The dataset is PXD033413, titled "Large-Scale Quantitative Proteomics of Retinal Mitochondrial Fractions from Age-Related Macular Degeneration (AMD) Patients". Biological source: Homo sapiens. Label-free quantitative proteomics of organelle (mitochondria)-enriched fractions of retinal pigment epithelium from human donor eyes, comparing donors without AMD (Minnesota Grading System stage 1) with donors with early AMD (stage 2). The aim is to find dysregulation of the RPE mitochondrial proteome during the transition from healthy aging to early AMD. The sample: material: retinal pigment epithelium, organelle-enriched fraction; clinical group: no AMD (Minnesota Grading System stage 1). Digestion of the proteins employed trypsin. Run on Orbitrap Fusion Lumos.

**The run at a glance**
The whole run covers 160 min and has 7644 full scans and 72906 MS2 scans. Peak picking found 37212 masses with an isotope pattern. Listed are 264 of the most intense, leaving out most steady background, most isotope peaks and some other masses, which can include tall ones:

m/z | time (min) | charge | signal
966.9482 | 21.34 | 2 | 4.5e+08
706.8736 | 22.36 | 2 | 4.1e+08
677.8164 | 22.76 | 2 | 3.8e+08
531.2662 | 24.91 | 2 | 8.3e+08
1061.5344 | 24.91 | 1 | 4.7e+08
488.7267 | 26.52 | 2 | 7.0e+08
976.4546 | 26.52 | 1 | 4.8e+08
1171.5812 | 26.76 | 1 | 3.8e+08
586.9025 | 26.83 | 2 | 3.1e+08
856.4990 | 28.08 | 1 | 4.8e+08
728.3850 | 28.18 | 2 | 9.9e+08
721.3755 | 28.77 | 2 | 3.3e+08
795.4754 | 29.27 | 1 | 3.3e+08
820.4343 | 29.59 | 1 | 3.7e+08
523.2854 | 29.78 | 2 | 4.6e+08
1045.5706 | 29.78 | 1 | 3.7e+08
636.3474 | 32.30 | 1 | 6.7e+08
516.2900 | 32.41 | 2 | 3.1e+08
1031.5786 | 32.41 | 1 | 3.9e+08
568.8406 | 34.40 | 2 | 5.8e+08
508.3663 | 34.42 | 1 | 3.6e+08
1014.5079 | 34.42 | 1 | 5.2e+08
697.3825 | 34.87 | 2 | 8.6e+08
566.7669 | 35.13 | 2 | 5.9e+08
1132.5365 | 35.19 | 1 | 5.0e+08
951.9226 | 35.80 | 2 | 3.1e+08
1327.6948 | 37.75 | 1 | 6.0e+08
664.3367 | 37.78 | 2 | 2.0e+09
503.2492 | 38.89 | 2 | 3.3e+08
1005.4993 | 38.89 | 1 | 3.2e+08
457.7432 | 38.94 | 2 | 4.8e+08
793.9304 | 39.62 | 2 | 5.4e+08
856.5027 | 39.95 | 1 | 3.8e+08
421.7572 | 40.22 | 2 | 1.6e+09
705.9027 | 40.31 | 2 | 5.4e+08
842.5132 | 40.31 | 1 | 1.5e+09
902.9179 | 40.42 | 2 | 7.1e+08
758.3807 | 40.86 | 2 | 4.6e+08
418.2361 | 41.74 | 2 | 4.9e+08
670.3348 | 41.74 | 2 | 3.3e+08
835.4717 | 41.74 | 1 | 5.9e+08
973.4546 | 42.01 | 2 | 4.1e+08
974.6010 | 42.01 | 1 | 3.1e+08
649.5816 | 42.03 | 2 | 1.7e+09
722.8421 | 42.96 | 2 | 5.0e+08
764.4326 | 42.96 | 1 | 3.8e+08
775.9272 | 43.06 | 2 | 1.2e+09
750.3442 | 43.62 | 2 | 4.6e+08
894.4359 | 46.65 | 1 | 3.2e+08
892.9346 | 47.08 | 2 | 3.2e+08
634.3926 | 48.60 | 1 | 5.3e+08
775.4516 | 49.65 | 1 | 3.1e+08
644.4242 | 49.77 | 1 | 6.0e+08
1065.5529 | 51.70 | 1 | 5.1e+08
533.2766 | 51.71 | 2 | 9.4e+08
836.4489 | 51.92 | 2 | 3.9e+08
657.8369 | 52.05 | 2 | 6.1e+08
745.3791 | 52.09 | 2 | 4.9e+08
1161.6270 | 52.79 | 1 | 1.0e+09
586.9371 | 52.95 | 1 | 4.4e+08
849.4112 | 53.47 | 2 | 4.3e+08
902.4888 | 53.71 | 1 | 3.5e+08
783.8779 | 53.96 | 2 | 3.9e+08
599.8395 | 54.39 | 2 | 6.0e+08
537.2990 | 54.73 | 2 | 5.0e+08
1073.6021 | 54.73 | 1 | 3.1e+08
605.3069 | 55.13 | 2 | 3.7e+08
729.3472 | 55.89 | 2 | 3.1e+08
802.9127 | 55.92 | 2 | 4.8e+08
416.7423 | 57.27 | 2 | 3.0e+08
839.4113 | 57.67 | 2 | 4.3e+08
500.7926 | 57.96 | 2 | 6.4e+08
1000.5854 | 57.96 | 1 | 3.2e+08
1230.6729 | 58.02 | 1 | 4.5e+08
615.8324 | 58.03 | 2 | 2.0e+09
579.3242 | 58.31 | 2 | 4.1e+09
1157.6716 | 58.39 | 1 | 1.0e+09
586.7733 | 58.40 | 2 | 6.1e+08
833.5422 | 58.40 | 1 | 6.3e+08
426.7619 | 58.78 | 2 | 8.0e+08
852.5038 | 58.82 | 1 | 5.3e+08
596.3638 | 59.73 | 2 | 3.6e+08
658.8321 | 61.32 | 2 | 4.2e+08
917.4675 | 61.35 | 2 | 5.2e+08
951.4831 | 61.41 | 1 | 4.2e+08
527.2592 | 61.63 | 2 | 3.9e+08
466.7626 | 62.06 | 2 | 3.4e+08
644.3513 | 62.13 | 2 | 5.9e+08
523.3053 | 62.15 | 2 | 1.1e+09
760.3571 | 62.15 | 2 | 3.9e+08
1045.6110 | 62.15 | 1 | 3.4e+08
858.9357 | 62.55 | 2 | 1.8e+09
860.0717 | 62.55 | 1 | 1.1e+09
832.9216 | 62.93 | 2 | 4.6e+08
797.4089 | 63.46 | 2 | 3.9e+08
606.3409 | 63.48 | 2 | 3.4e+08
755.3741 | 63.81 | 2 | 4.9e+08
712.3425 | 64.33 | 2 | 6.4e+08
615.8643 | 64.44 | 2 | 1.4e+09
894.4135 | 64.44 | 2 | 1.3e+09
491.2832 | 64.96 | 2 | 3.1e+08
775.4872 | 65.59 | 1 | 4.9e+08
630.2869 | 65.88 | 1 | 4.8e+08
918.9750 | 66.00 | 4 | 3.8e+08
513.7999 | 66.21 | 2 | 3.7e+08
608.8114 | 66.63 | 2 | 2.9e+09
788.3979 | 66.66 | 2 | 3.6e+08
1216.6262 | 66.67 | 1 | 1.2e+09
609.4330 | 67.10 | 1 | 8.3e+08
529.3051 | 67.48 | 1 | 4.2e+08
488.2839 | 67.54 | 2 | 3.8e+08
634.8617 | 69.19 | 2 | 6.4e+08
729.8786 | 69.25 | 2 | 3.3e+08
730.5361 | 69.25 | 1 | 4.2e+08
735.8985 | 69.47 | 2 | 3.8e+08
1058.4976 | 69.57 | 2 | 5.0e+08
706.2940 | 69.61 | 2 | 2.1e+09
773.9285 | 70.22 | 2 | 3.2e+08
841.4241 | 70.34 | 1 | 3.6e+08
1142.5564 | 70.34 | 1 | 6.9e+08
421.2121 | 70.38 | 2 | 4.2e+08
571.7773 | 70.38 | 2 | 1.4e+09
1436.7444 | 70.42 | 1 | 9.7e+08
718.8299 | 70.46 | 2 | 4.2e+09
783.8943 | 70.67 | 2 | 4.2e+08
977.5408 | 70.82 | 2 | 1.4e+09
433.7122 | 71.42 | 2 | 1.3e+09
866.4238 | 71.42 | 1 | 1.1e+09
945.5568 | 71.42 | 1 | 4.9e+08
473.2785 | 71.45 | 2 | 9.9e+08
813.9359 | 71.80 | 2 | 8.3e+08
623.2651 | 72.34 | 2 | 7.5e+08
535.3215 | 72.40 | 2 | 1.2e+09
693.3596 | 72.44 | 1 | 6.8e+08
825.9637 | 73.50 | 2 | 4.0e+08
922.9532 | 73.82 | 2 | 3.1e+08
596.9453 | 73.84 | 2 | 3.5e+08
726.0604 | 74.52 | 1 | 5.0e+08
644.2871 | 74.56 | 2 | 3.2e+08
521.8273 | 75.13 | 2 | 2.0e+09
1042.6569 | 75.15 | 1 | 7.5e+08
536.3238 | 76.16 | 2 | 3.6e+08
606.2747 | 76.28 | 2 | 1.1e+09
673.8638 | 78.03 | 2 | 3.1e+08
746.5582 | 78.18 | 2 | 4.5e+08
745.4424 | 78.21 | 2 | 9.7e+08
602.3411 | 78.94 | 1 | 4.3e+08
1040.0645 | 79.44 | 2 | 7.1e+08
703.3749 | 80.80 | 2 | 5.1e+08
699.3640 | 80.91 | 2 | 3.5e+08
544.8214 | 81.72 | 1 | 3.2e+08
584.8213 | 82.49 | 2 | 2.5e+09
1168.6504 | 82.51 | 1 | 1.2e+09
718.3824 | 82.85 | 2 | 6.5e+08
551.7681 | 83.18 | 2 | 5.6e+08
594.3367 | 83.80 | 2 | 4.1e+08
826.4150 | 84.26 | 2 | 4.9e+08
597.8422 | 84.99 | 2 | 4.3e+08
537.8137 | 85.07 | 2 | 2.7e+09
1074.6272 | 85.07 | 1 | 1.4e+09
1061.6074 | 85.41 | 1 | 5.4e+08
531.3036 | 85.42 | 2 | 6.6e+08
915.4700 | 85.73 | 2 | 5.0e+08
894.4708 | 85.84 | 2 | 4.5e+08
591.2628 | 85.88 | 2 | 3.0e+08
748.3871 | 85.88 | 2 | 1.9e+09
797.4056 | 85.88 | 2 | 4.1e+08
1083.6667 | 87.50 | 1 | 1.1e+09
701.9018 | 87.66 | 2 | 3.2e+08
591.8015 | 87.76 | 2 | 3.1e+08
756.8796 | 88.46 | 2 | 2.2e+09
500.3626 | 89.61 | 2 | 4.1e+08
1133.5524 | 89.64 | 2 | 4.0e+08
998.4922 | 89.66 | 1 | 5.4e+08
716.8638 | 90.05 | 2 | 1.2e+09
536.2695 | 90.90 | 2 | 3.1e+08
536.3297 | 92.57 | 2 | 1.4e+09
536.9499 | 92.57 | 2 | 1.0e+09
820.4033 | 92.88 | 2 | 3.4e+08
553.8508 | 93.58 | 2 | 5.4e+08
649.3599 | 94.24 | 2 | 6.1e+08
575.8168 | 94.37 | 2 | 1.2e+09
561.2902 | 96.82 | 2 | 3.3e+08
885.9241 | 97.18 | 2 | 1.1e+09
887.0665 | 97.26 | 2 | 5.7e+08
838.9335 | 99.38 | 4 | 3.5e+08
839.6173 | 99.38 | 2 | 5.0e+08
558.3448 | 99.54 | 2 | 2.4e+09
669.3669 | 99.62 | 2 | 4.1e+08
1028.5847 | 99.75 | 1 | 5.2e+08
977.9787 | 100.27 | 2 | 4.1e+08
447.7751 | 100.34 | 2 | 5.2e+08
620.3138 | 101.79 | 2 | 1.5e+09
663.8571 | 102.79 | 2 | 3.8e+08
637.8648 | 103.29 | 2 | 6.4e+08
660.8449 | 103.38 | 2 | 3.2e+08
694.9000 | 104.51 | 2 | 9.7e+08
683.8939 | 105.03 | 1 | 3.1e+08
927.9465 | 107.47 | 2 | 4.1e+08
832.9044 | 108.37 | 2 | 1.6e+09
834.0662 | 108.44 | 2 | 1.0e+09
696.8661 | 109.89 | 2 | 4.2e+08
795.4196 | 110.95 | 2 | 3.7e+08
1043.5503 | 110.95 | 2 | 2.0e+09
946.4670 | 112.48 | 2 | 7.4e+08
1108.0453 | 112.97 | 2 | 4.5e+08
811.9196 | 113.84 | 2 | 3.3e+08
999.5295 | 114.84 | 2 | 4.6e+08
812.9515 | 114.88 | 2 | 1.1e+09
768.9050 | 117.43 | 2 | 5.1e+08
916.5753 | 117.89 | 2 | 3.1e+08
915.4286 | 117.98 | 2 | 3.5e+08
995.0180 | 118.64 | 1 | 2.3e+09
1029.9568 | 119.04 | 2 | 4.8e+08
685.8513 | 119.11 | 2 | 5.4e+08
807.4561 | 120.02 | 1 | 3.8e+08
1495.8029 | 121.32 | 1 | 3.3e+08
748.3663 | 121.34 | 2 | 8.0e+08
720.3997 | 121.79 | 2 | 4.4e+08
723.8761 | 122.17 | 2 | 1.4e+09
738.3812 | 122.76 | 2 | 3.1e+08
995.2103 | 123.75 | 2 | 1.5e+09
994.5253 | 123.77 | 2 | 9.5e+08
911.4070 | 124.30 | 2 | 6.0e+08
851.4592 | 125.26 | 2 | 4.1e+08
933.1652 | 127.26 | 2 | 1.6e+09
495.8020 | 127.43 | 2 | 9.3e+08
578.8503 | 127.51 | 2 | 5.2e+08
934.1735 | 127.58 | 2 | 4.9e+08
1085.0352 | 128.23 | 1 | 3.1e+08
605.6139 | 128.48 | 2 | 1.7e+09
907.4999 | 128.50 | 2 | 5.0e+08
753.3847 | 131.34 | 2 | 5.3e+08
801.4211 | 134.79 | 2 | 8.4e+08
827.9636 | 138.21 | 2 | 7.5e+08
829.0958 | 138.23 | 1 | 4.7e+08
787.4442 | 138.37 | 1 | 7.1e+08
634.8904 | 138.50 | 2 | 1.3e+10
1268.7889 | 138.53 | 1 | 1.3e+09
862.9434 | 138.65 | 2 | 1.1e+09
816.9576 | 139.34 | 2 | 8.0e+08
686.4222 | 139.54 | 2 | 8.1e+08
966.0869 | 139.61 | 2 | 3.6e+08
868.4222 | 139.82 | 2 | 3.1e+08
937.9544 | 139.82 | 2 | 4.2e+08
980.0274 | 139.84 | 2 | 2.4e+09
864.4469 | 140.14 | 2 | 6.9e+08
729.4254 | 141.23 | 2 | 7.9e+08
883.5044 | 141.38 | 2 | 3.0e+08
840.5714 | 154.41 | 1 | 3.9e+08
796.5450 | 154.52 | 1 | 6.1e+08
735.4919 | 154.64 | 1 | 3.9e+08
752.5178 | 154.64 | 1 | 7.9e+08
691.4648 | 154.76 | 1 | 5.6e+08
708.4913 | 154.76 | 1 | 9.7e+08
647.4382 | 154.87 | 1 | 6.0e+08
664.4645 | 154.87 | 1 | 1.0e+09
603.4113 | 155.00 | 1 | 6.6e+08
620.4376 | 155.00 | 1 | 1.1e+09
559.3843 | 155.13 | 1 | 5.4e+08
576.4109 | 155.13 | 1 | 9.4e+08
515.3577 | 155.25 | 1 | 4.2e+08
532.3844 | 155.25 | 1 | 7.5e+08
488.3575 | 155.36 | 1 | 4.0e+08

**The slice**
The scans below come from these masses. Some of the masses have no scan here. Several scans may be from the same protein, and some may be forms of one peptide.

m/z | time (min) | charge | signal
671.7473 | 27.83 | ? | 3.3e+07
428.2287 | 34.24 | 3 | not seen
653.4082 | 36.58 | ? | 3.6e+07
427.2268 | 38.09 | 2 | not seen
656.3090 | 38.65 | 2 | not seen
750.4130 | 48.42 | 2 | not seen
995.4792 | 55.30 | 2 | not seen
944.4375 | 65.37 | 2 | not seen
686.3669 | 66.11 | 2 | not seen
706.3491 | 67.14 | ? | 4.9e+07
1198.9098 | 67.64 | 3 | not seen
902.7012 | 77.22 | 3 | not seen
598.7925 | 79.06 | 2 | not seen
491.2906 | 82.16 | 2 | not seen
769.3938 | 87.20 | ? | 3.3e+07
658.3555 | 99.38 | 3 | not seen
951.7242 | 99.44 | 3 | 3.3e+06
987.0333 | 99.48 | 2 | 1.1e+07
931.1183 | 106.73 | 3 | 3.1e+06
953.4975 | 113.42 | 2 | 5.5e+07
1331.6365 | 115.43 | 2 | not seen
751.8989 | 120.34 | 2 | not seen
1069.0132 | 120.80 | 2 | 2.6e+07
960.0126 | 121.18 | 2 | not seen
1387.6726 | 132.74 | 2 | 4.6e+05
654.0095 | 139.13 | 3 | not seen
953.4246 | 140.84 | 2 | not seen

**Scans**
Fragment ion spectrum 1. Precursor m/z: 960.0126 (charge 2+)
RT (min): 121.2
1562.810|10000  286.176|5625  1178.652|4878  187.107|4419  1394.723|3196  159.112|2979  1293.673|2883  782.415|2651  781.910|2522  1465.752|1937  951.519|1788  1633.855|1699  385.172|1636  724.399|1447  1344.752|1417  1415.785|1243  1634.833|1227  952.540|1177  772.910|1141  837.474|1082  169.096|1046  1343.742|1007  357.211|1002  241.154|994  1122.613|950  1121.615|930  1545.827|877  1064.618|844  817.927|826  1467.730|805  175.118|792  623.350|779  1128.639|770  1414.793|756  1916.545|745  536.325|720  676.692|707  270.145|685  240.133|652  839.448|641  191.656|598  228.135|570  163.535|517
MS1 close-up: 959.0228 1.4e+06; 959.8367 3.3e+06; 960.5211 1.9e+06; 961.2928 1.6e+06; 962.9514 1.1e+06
First choice: SVVAPATDGGLNLTSTFLR
Est. probability: 0.99
From: Prostaglandin-H2 D-isomerase (PTGDS, P41222)
Matched peaks:
ion	m/z
a2	159.112
b2-H2O	169.096
y1	175.118
b2	187.107
int(LN)	228.135
int(APA)	240.133
int(PAT)	270.145
b3	286.176
b4	357.211
int(PATD)	385.172
y4	536.325
y5	623.350
y6	724.399
y15-H2O++	772.910
y15++	781.910
y15++ isotope	782.415
y7	837.474
y8	951.519
y9	1064.618
y10	1121.615
y10 isotope	1122.613
y11	1178.652
y12	1293.673
y13	1394.723
y14	1465.752
b16-NH3	1467.730
y15	1562.810
y16	1633.855

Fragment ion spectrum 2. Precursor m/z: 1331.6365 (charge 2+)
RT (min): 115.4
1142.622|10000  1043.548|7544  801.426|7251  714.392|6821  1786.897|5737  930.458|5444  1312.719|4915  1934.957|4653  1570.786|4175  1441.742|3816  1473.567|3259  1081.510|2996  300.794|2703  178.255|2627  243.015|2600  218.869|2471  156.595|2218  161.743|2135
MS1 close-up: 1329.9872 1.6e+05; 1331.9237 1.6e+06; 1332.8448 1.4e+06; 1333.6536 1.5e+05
First choice: TGIDNPMFDTEEGIVLESPHYAVK
Est. probability: 0.90
From: Protein PALS1 (PALS1, Q8N3R9)
Matched peaks:
ion	m/z
y6	714.392
y7	801.426
y8	930.458
y9	1043.548
y19++	1081.510
y10	1142.622
y12	1312.719
y13	1441.742
y14	1570.786
y16	1786.897

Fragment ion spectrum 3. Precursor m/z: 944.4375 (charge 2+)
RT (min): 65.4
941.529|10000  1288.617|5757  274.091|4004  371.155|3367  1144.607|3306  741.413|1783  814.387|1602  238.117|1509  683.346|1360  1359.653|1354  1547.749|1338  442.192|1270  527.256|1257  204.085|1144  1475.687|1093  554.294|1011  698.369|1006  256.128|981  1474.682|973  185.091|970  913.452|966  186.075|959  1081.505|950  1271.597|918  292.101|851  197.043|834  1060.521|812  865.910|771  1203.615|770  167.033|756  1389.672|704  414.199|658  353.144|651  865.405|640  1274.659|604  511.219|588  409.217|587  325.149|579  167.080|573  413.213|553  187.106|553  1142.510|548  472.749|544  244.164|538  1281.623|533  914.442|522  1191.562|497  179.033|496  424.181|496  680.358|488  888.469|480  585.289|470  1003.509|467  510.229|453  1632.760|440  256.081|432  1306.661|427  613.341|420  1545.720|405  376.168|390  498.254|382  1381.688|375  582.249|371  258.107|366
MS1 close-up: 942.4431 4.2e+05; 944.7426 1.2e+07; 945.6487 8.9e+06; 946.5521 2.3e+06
First choice: GTEVTPETFTAGSQGSYR
Est. probability: 0.30
From: Serine/threonine-protein kinase LMTK2 (LMTK2, Q8IWU2), if the peptide is right
Matched peaks:
ion	m/z
b6	585.289
y16++	865.405
y16++ isotope	865.910
b12	1191.562

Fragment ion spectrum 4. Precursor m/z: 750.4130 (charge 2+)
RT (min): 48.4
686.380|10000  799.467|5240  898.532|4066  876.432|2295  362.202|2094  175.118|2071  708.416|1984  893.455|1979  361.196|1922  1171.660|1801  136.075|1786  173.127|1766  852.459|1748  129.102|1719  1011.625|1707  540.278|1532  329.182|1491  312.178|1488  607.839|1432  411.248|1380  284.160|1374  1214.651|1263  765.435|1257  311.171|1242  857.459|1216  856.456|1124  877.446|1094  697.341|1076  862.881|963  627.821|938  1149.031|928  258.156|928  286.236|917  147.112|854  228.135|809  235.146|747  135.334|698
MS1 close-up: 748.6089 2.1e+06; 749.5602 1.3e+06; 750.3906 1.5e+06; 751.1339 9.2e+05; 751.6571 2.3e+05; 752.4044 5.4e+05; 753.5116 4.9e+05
First choice: AGVTC[Carbamidomethyl]IVLPAENKK
Est. probability: 0.99
From: Lon protease homolog, mitochondrial (LONP1, P36776)
Matched peaks:
ion	m/z
y1-H2O	129.102
y1	147.112
b3	228.135
b4-H2O	311.171
b4	329.182
int(PAENK)	540.278
y6	686.380
y7	799.467
y8	898.532
y9	1011.625
y10	1171.660

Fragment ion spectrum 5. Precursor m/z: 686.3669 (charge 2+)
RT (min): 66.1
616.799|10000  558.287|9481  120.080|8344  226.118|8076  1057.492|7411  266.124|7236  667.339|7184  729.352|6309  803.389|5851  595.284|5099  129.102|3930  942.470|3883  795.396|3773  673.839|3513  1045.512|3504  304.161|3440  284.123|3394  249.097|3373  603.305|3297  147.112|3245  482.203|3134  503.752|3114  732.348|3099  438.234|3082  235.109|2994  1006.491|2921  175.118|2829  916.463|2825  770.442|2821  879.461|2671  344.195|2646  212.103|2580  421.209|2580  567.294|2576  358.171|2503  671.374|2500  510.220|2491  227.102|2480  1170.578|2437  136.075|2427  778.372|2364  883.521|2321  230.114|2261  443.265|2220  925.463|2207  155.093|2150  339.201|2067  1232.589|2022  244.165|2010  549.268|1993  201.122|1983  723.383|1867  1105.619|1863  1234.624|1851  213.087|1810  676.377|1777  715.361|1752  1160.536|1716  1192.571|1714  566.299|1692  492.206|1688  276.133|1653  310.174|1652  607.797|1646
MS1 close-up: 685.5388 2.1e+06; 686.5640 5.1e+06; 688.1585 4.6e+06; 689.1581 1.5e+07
Compared with scan 4, this peptide measures about 128.09 Da lighter. Shared peaks include that scan's y1. Moved by the same mass: that scan's y6 to 558.287 (y5 here), y7 to 671.374 (y6 here), y8 to 770.442 (y7 here), y9 to 883.521 (y8 here).
First choice: AGVTC[Carbamidomethyl]IVLPAENK
Est. probability: 0.85
From: Lon protease homolog, mitochondrial (LONP1, P36776)
Matched peaks:
ion	m/z
y1-H2O	129.102
y1	147.112
y5	558.287
y6	671.374
y7	770.442
y8	883.521
Looks chimeric with: NPDELAEALDER (2+), giving y1 175.118, b2 212.103, y2 304.161, y5 603.305, y6 732.348, y7 803.389, y9 1045.512, y10 1160.536

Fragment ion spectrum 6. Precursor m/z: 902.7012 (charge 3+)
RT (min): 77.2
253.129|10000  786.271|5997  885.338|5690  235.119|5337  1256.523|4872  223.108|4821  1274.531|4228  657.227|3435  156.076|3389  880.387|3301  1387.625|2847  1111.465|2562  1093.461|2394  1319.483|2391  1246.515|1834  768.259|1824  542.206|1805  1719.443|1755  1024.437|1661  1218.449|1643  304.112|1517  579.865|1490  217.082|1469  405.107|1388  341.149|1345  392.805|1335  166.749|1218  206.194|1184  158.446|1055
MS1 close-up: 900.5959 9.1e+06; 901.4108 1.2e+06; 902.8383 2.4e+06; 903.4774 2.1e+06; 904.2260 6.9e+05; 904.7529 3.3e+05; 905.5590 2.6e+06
First choice: SYYESHLGSSYITDSMVEDC[Carbamidomethyl]EPH
Est. probability: 0.99
From: Glycerophosphodiester phosphodiesterase 1 (GDE1, Q9NZC3)
Matched peaks:
ion	m/z
y1	156.076
int(ES)	217.082
a2	223.108
y2-H2O	235.119
y2	253.129
int(TDS)	304.112
int(EDC[Carbamidomethyl])	405.107
y4	542.206
y5	657.227
y6-H2O	768.259
y6	786.271
b7	880.387
y7	885.338
b9	1024.437
b10-H2O	1093.461
b10	1111.465
y10	1218.449
b11-H2O	1256.523
b11	1274.531
y11	1319.483
b12	1387.625

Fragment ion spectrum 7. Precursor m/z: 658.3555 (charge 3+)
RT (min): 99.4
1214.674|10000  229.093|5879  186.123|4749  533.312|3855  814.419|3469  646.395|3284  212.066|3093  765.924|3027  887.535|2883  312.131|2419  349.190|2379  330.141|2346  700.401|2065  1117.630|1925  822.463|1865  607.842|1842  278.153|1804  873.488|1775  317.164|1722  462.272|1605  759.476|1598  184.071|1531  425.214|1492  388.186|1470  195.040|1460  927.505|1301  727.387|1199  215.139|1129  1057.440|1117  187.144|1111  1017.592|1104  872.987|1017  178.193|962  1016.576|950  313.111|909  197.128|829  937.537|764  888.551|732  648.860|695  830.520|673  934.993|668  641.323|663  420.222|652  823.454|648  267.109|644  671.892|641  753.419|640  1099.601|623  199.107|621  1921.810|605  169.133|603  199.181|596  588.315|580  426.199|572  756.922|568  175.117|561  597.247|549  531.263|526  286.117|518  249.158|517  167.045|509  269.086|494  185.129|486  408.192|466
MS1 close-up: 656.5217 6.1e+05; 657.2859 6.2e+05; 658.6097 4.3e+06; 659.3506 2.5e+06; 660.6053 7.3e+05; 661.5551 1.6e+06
First choice: NNTLMGKPTEGALIALAMK
Est. probability: 0.99
From: Calcium-transporting ATPase type 2C member 1 (ATP2C1, P98194)
Matched peaks:
ion	m/z
int(AL)	185.129
int(GK)	186.123
int(TL-CO)	187.144
int(TL-H2O)	197.128
int(PT)	199.107
b2-NH3	212.066
int(TL)	215.139
b2	229.093
y2	278.153
b3-H2O	312.131
b3-NH3	313.111
int(MGK)	317.164
b3	330.141
y3	349.190
b4-H2O	425.214
b4-NH3	426.199
y4	462.272
y5	533.312
y12++	607.842
y6	646.395
y13++	671.892
y14++	700.401
y15-H2O++	756.922
y7	759.476
y15++	765.924
y16++	822.463
y8	830.520
y17++	872.987
y17++ isotope	873.488
y9	887.535
y10	1016.576
y11	1117.630
y12	1214.674

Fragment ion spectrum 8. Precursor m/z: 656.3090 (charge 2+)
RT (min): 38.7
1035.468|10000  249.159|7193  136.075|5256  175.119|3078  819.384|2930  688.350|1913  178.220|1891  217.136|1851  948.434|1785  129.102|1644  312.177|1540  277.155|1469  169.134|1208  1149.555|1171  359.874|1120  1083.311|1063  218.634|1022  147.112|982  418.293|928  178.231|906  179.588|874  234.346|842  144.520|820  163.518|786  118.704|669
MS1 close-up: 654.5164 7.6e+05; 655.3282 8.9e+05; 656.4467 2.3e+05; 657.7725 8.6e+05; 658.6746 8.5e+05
First choice: YLSEMNYVHR
Est. probability: 0.99
From: Ephrin type-B receptor 3 (EPHB3, P54753)
Matched peaks:
ion	m/z
Y immonium	136.075
y1	175.119
a2	249.159
b2	277.155
y2	312.177
y5	688.350
y6	819.384
y7	948.434
y8	1035.468

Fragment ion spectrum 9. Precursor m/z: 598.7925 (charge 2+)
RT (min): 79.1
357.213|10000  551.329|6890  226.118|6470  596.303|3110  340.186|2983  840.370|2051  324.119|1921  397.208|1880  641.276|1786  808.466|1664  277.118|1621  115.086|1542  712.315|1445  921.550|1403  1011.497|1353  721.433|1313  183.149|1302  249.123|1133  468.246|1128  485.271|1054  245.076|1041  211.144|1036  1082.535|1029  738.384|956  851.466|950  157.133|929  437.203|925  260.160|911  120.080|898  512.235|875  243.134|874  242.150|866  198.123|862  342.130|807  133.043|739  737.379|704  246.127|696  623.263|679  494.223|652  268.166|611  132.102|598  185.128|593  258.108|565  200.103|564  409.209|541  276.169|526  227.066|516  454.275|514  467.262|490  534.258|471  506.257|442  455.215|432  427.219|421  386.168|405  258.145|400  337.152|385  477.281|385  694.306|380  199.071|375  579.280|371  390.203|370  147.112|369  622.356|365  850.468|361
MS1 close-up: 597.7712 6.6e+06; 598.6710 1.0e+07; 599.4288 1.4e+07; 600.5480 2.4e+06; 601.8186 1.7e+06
First choice: EDPLGEAQPQI
Est. probability: 0.99
From: Inositol polyphosphate 5-phosphatase K (INPP5K, Q9BT40)
Matched peaks:
ion	m/z
y1	132.102
b2-H2O	227.066
y2-H2O	242.150
y2-NH3	243.134
b2	245.076
int(GEA)	258.108
y2	260.160
int(PLG)	268.166
b3-H2O	324.119
y3-NH3	340.186
b3	342.130
y3	357.213
int(GEAQ)	386.168
int(PLGE)	397.208
a4	427.219
b4-H2O	437.203
b4	455.215
y4-H2O	467.262
y4-NH3	468.246
y4	485.271
b5-H2O	494.223
b5	512.235
int(PLGEAQ)	596.303
b6-H2O	623.263
b6	641.276
b7-H2O	694.306
b7	712.315
b8	840.370

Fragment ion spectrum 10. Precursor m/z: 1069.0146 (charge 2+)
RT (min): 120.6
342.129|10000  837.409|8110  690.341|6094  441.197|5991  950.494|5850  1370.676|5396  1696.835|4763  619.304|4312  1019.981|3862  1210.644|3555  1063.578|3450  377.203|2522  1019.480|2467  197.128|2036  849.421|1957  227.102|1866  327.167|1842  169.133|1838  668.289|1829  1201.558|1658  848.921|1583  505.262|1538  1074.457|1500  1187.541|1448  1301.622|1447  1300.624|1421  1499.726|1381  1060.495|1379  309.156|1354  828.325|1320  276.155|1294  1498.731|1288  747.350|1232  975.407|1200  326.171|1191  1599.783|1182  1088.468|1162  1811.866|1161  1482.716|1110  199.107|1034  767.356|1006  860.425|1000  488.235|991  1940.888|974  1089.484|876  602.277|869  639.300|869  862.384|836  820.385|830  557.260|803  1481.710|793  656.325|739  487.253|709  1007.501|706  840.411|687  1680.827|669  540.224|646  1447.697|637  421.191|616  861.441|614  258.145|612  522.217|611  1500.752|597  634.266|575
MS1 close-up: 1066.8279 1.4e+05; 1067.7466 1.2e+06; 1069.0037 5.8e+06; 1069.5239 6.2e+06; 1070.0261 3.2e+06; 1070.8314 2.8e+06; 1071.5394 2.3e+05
First choice: VPEDPTQC[Carbamidomethyl]FLLFANQTEK
Est. probability: 0.99
From: NADH-cytochrome b5 reductase 1 (CYB5R1, Q9UHQ9)
Matched peaks:
ion	m/z
a2	169.133
b2	197.128
int(PT)	199.107
int(PE)	227.102
y2-H2O	258.145
y2	276.155
int(PTQ-H2O)	309.156
b3	326.171
int(PTQ)	327.167
int(PED)	342.129
y3	377.203
int(C[Carbamidomethyl]FL)	421.191
b4	441.197
y4-H2O	487.253
y4-NH3	488.235
y4	505.262
y5-NH3	602.277
y5	619.304
int(PTQC[Carbamidomethyl]F)	634.266
b6	639.300
int(PEDPTQ)	668.289
y6	690.341
int(PTQC[Carbamidomethyl]FL)	747.350
b7	767.356
y7-NH3	820.385
y7	837.409
y14-NH3++	840.411
y14++	848.921
y14++ isotope	849.421
y8	950.494
y17++	1019.480
y17++ isotope	1019.981
p-NH3++	1060.495
y9	1063.578
b9	1074.457
b10	1187.541
y10	1210.644
b11	1300.624
b11 isotope	1301.622
y11	1370.676
b12	1447.697
y12-NH3	1481.710
y12-NH3 isotope	1482.716
y12	1498.731
y12 isotope	1499.726
y13	1599.783
y14	1696.835
y15	1811.866
y16	1940.888

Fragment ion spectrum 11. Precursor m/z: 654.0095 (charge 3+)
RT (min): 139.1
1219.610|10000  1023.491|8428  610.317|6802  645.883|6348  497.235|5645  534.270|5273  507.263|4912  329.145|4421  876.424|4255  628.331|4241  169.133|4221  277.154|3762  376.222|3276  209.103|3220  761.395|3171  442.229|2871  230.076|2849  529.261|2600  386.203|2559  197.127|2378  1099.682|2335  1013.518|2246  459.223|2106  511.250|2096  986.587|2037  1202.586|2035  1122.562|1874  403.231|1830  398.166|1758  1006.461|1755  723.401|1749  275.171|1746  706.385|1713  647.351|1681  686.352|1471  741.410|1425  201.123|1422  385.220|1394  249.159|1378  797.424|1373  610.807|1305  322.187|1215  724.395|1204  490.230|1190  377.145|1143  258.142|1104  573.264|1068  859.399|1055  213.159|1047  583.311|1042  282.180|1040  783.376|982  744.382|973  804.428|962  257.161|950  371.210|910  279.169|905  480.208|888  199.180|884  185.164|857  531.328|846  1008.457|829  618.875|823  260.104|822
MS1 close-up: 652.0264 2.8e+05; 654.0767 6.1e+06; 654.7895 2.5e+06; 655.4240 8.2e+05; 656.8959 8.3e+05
First choice: no peptide assigned
Some peaks fit a peptide that may have been co-isolated: ISVNNVLPVFDNLMQQK (3+), giving b2 201.123, y2 275.171, y3 403.231, y4 534.270, y5 647.351, y6 761.395, y7 876.424, y8 1023.491, y9 1122.562, y10 1219.610

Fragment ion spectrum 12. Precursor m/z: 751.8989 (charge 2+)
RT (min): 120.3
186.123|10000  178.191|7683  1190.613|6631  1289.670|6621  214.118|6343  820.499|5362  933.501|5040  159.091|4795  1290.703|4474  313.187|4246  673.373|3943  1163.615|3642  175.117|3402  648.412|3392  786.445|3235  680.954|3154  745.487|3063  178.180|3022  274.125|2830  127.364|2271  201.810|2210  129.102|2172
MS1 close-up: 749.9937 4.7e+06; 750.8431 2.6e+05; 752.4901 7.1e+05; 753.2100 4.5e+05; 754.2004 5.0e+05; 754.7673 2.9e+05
First choice: NVVEQFLQADLAR
Est. probability: 0.99
From: E3 ubiquitin/ISG15 ligase TRIM25 (TRIM25, Q14258)
Matched peaks:
ion	m/z
y1	175.117
a2	186.123
b2	214.118
b3	313.187
y6	673.373
y7	786.445
y8	933.501
y10	1190.613
y11	1289.670

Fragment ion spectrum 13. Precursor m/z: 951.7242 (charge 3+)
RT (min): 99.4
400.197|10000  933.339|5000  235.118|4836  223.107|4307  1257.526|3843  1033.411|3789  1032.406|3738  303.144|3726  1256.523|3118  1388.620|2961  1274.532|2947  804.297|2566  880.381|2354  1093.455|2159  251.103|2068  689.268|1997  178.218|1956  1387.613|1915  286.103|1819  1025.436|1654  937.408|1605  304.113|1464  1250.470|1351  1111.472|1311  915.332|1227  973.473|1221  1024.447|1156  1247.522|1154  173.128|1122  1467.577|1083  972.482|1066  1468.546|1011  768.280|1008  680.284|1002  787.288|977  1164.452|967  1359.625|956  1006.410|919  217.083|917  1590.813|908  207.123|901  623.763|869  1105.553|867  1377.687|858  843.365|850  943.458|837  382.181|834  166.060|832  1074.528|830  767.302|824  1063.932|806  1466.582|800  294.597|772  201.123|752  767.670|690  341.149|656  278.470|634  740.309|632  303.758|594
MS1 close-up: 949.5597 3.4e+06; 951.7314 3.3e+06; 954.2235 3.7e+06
Relative to scan 6, this peptide measures about 147.07 Da heavier. Shared peaks include scan 6's b7, b10, b11 and b12. Moved by the same mass: scan 6's y1 to 303.144 (y2 here), y2 to 400.197 (y3 here), y4 to 689.268 (y5 here), y5 to 804.297 (y6 here), y6 to 933.339 (y7 here).
First choice: SYYESHLGSSYITDSMVEDC[Carbamidomethyl]EPHF
Est. probability: 0.99
From: Glycerophosphodiester phosphodiesterase 1 (GDE1, Q9NZC3)
Matched peaks:
ion	m/z
int(PH-CO)	207.123
int(ES)	217.083
a2	223.107
int(PH)	235.118
b2	251.103
int(TDS-H2O)	286.103
y2	303.144
int(TDS)	304.113
y3	400.197
y5	689.268
b6	767.302
y6	804.297
b7	880.381
y7-H2O	915.332
y7	933.339
b8	937.408
b18++	1025.436
y8	1032.406
y8 isotope	1033.411
b10-H2O	1093.455
b10	1111.472
y10	1250.470
b11-H2O	1256.523
b11-H2O isotope	1257.526
b11	1274.532
a12	1359.625
b12	1387.613
b12 isotope	1388.620

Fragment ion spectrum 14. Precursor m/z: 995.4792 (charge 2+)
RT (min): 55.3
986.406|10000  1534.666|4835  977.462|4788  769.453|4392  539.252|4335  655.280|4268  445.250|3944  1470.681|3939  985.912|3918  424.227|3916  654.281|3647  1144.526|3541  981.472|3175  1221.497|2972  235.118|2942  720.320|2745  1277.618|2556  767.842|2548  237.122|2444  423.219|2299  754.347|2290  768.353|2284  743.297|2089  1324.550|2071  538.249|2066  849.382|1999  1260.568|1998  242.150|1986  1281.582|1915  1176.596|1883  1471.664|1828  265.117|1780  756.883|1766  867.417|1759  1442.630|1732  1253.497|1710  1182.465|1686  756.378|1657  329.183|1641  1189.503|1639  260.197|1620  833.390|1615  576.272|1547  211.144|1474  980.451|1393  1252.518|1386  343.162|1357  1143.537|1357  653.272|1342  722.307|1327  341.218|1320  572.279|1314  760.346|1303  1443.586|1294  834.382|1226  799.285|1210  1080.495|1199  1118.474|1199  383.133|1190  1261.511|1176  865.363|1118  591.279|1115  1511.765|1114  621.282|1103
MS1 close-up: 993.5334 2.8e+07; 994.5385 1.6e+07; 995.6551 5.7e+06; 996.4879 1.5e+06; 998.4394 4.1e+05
First choice: TYVDPHTYEDPNQAVLK
Est. probability: 0.90
From: Ephrin type-A receptor 2 (EPHA2, P29317)
Matched peaks:
ion	m/z
a2	237.122
y2	260.197
b2	265.117
b5	576.272
y13++	756.378
y13++ isotope	756.883
y7	769.453
y10	1176.596
b10	1221.497
y11	1277.618
y13	1511.765

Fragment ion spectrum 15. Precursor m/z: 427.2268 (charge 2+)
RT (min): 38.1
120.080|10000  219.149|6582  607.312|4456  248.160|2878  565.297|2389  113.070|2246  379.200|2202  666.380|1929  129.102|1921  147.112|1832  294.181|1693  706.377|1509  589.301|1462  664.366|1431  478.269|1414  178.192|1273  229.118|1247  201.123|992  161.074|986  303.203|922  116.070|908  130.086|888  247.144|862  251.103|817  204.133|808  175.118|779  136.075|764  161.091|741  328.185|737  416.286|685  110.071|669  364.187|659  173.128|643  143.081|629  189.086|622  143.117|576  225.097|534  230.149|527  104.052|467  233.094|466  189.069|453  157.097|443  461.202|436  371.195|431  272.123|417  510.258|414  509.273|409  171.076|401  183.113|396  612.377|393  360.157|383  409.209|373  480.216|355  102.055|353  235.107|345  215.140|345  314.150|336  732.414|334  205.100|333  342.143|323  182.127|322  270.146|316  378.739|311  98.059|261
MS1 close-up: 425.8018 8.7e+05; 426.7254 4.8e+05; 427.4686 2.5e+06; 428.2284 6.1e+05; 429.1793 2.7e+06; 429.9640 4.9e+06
First choice: FVEVMTK
Est. probability: 0.99
From: Syntaxin-3 (STX3, Q13277)
Matched peaks:
ion	m/z
E immonium	102.055
M immonium	104.052
F immonium	120.080
y1-H2O	129.102
y1-NH3	130.086
y1	147.112
int(VE-CO)	201.123
int(MT-CO)	205.100
a2	219.149
int(VE)	229.118
y2-H2O	230.149
int(MT)	233.094
b2	247.144
y2	248.160
int(VEV)	328.185
int(EVM)	360.157
y3	379.200
int(EVMT)	461.202
y4	478.269
y5-H2O	589.301
y5	607.312
y6	706.377

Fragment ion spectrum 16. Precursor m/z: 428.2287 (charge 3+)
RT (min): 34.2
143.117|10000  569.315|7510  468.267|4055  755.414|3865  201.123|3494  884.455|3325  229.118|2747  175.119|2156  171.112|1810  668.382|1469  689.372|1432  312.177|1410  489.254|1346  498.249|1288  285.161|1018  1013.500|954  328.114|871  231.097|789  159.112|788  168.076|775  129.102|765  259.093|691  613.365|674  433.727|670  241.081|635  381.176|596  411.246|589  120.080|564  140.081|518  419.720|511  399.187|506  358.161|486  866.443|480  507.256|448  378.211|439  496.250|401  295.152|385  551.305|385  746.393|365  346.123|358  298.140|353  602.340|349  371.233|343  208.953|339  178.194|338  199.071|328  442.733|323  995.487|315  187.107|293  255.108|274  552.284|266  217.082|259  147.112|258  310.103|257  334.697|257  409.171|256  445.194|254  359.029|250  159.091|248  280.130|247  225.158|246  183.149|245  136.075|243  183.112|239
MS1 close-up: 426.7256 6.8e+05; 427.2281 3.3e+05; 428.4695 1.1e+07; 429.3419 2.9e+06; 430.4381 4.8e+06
First choice: GIVEESVTGVHR
Est. probability: 0.99
From: Adenosylhomocysteinase 3 (AHCYL2, Q96HN2) (or a close relative)
Matched peaks:
ion	m/z
a2	143.117
int(SV-CO)	159.112
b2	171.112
y1	175.119
int(VT-H2O)	183.112
int(SV)	187.107
int(ES-H2O)	199.071
int(VT)	201.123
int(ES)	217.082
int(VE)	229.118
int(EE-CO)	231.097
int(EE-H2O)	241.081
int(EE)	259.093
y5++	285.161
y2-NH3	295.152
y2	312.177
int(EES-H2O)	328.114
y6++	334.697
int(EES)	346.123
int(VEE)	358.161
y7++	378.211
y3	411.246
y8-H2O++	433.727
y8++	442.733
int(VEES)	445.194
y4	468.267
y9-H2O++	498.249
y9++	507.256
y5-H2O	551.305
y5-NH3	552.284
y5	569.315
y6	668.382
y7	755.414
y8-H2O	866.443
y8	884.455
y9-H2O	995.487
y9	1013.500

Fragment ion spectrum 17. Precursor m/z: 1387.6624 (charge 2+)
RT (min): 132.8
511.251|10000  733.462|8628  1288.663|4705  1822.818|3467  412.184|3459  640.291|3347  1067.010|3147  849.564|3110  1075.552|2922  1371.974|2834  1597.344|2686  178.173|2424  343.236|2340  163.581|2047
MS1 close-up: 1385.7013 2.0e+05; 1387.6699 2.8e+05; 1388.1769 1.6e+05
First choice: [Gln->pyro-Glu]-QSVNVESILGNSC[Carbamidomethyl]DPEEEAPPPVPVK
Est. probability: 0.60
From: Phosphoprotein associated with glycosphingolipid-enriched microdomains 1 (PAG1, Q9NWQ8), if the peptide is right
Matched peaks:
ion	m/z
y3	343.236
b4	412.184
b5	511.251
b6	640.291
y7	733.462
y12	1288.663

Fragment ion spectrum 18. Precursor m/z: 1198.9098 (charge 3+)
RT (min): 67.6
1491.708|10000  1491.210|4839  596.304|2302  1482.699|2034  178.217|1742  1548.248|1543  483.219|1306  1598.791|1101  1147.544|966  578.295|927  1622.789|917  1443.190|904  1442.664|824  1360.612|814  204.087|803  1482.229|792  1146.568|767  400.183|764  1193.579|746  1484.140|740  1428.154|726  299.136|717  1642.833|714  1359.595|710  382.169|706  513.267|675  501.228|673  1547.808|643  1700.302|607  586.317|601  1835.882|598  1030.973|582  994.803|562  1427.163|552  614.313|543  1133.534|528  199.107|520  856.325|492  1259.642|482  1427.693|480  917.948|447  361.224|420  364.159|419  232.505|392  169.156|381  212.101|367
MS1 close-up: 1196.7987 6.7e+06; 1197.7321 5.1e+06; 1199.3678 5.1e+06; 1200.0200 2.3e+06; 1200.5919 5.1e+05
First choice: TPNSTLPPAGRPSEEPEPDYEAIQTLNREEEK
Est. probability: 0.90
From: Phosphoprotein associated with glycosphingolipid-enriched microdomains 1 (PAG1, Q9NWQ8)
Matched peaks:
ion	m/z
b2	199.107
int(PNS)	299.136
b4-H2O	382.169
b4	400.183
b5-H2O	483.219
b5	501.228
int(PNSTL)	513.267
b12-H2O++	586.317
b6-H2O	596.304
b6	614.313
y15++	917.948
y17++	1030.973
y9	1146.568
y10	1259.642
y25++	1442.664
y26-H2O++	1482.229
y26-NH3++	1482.699
y26++	1491.210
y26++ isotope	1491.708
y13	1622.789

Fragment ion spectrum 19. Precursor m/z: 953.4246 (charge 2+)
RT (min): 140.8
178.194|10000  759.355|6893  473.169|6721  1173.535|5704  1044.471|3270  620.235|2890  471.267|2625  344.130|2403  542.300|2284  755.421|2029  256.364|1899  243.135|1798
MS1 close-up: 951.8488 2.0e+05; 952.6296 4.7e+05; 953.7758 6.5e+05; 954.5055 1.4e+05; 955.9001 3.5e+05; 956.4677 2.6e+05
First choice: C[Pyro-carbamidomethyl]SLEFLEDAVGC[Carbamidomethyl]APAQR
Est. probability: 0.70
From: CDK5 and ABL1 enzyme substrate 2 (CABLES2, Q9BTV7), if the peptide is right
Matched peaks:
ion	m/z
int(LE)	243.135
b3	344.130
y4	471.267
b4	473.169
y5	542.300
b5	620.235
y7	759.355
y10	1044.471
y11	1173.535

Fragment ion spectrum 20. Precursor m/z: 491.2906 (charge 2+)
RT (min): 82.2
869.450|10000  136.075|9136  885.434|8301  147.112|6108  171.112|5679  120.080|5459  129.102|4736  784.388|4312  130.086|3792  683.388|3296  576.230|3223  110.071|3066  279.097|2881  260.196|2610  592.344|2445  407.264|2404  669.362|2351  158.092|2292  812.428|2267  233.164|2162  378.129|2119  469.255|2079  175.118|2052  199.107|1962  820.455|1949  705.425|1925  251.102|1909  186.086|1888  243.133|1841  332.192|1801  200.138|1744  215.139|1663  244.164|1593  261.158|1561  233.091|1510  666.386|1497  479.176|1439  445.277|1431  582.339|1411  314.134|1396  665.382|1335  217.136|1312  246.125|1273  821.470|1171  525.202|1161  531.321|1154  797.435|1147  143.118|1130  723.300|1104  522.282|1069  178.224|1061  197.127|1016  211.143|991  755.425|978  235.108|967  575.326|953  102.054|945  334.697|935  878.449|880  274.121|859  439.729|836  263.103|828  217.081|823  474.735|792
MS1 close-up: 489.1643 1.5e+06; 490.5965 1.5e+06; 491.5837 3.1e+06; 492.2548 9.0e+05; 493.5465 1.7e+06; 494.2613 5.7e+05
First choice: KALFDFLK
Est. probability: 0.99
From: Voltage-dependent L-type calcium channel subunit beta-2 (CACNB2, Q08289) (or a close relative)
Matched peaks:
ion	m/z
F immonium	120.080
y1-H2O	129.102
y1-NH3	130.086
y1	147.112
b2	200.138
y2	260.196
y3	407.264
y5	669.362

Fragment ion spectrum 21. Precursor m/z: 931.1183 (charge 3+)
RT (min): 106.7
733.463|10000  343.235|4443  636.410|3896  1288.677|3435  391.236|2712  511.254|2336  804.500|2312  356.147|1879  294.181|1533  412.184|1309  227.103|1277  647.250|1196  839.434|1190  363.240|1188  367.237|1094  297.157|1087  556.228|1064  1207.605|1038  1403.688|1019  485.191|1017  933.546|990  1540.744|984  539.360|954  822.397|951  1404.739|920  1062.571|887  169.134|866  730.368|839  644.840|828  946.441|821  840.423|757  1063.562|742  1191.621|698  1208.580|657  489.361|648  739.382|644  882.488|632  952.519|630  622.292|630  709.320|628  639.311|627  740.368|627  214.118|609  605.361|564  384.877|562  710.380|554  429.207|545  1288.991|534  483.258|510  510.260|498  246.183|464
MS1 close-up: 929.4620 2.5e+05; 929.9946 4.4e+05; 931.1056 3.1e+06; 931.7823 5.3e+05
First choice: QSVNVESILGNSC[Carbamidomethyl]DPEEEAPPPVPVK
Est. probability: 0.90
From: Phosphoprotein associated with glycosphingolipid-enriched microdomains 1 (PAG1, Q9NWQ8)
Matched peaks:
ion	m/z
int(VN)	214.118
int(PE)	227.103
y2	246.183
int(PPV)	294.181
b3-H2O	297.157
y3	343.235
int(PEE)	356.147
y7++	367.237
int(PPPV)	391.236
b4-NH3	412.184
b4	429.207
int(PEEE)	485.191
b5-H2O	510.260
b5-NH3	511.254
y5	539.360
int(PEEEA)	556.228
y6	636.410
b6-H2O	639.311
y12++	644.840
y7	733.463
y8	804.500
b8-H2O	839.434
b8-NH3	840.423
y9	933.546
b9-H2O	952.519
y10	1062.571
y11	1191.621
y12	1288.677
y13	1403.688

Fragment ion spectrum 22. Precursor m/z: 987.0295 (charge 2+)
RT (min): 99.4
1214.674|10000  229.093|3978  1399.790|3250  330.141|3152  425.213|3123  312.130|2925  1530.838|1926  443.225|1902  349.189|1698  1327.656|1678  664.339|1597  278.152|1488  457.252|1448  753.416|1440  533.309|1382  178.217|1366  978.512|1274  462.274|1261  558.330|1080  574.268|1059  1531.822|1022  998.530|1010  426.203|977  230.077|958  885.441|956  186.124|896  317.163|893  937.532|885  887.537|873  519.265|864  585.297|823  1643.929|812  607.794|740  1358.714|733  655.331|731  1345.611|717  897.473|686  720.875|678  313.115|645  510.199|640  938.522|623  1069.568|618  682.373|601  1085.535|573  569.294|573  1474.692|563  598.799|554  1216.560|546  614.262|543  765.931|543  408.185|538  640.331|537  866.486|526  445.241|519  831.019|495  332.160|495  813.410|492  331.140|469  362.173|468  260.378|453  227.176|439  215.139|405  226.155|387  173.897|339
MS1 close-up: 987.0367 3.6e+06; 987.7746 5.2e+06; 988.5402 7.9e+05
The same neutral mass as scan 7, in a different charge state and at about the same time. Recurring here: that scan's b3, y2, y3, y4, y5, y9, y12 and y15++.
First choice: NNTLMGKPTEGALIALAMK
Est. probability: 0.99
From: Calcium-transporting ATPase type 2C member 1 (ATP2C1, P98194)
Matched peaks:
ion	m/z
int(GK)	186.124
int(TL)	215.139
int(KP)	226.155
int(LI)	227.176
b2	229.093
y2	278.152
b3-H2O	312.130
b3-NH3	313.115
int(MGK)	317.163
b3	330.141
y3-NH3	332.160
y3	349.189
b4-H2O	425.213
b4-NH3	426.203
b4	443.225
y4-NH3	445.241
y4	462.274
y5	533.309
int(PTEGAL)	569.294
b5	574.268
b12-H2O++	598.799
b12++	607.794
b6-NH3	614.262
b13-H2O++	655.331
b13++	664.339
b14++	720.875
y15++	765.931
y9	887.537
p-NH3++	978.512
y12	1214.674
b13	1327.656
y14	1399.790
y15	1530.838
y16	1643.929

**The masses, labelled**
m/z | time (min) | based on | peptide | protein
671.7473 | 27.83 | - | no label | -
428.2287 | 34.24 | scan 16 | GIVEESVTGVHR | AHCYL2 (or a close relative)
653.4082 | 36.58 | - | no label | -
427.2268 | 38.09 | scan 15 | FVEVMTK | STX3
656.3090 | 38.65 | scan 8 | YLSEMNYVHR | EPHB3
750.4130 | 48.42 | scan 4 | AGVTC[Carbamidomethyl]IVLPAENKK | LONP1
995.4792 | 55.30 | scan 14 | TYVDPHTYEDPNQAVLK | EPHA2
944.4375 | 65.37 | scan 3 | GTEVTPETFTAGSQGSYR (only a guess) | LMTK2, if the peptide is right
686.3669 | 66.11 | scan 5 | AGVTC[Carbamidomethyl]IVLPAENK | LONP1
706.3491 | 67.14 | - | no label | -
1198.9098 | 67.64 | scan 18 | TPNSTLPPAGRPSEEPEPDYEAIQTLNREEEK | PAG1
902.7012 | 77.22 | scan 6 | SYYESHLGSSYITDSMVEDC[Carbamidomethyl]EPH | GDE1
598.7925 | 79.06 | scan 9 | EDPLGEAQPQI | INPP5K
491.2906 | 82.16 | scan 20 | KALFDFLK | CACNB2 (or a close relative)
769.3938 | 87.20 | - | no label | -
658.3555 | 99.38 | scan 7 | NNTLMGKPTEGALIALAMK | ATP2C1
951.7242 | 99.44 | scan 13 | SYYESHLGSSYITDSMVEDC[Carbamidomethyl]EPHF | GDE1
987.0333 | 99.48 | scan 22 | NNTLMGKPTEGALIALAMK | ATP2C1
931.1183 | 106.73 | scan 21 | QSVNVESILGNSC[Carbamidomethyl]DPEEEAPPPVPVK | PAG1
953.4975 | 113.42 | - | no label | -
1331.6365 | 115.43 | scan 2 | TGIDNPMFDTEEGIVLESPHYAVK | PALS1
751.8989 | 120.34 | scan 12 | NVVEQFLQADLAR | TRIM25
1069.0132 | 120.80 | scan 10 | VPEDPTQC[Carbamidomethyl]FLLFANQTEK | CYB5R1
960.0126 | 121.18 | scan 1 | SVVAPATDGGLNLTSTFLR | PTGDS
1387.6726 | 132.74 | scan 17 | [Gln->pyro-Glu]-QSVNVESILGNSC[Carbamidomethyl]DPEEEAPPPVPVK (uncertain) | PAG1, if the peptide is right
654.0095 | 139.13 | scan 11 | no label | -
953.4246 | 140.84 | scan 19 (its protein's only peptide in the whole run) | C[Pyro-carbamidomethyl]SLEFLEDAVGC[Carbamidomethyl]APAQR (uncertain) | CABLES2, if the peptide is right (rests on one peptide)

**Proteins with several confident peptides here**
- Scans 4 and 5: 2 peptides of Lon protease homolog, mitochondrial (LONP1, P36776). These scans cover residues 905-918 of its 959 residues.
- Scans 6 and 13: 2 peptides of Glycerophosphodiester phosphodiesterase 1 (GDE1, Q9NZC3). These scans cover residues 308-331 of its 331 residues.
- Scans 18 and 21: 2 peptides of Phosphoprotein associated with glycosphingolipid-enriched microdomains 1 (PAG1, Q9NWQ8). These scans cover residues 238-263 and 368-399 of its 432 residues. Scan 17 may belong here too.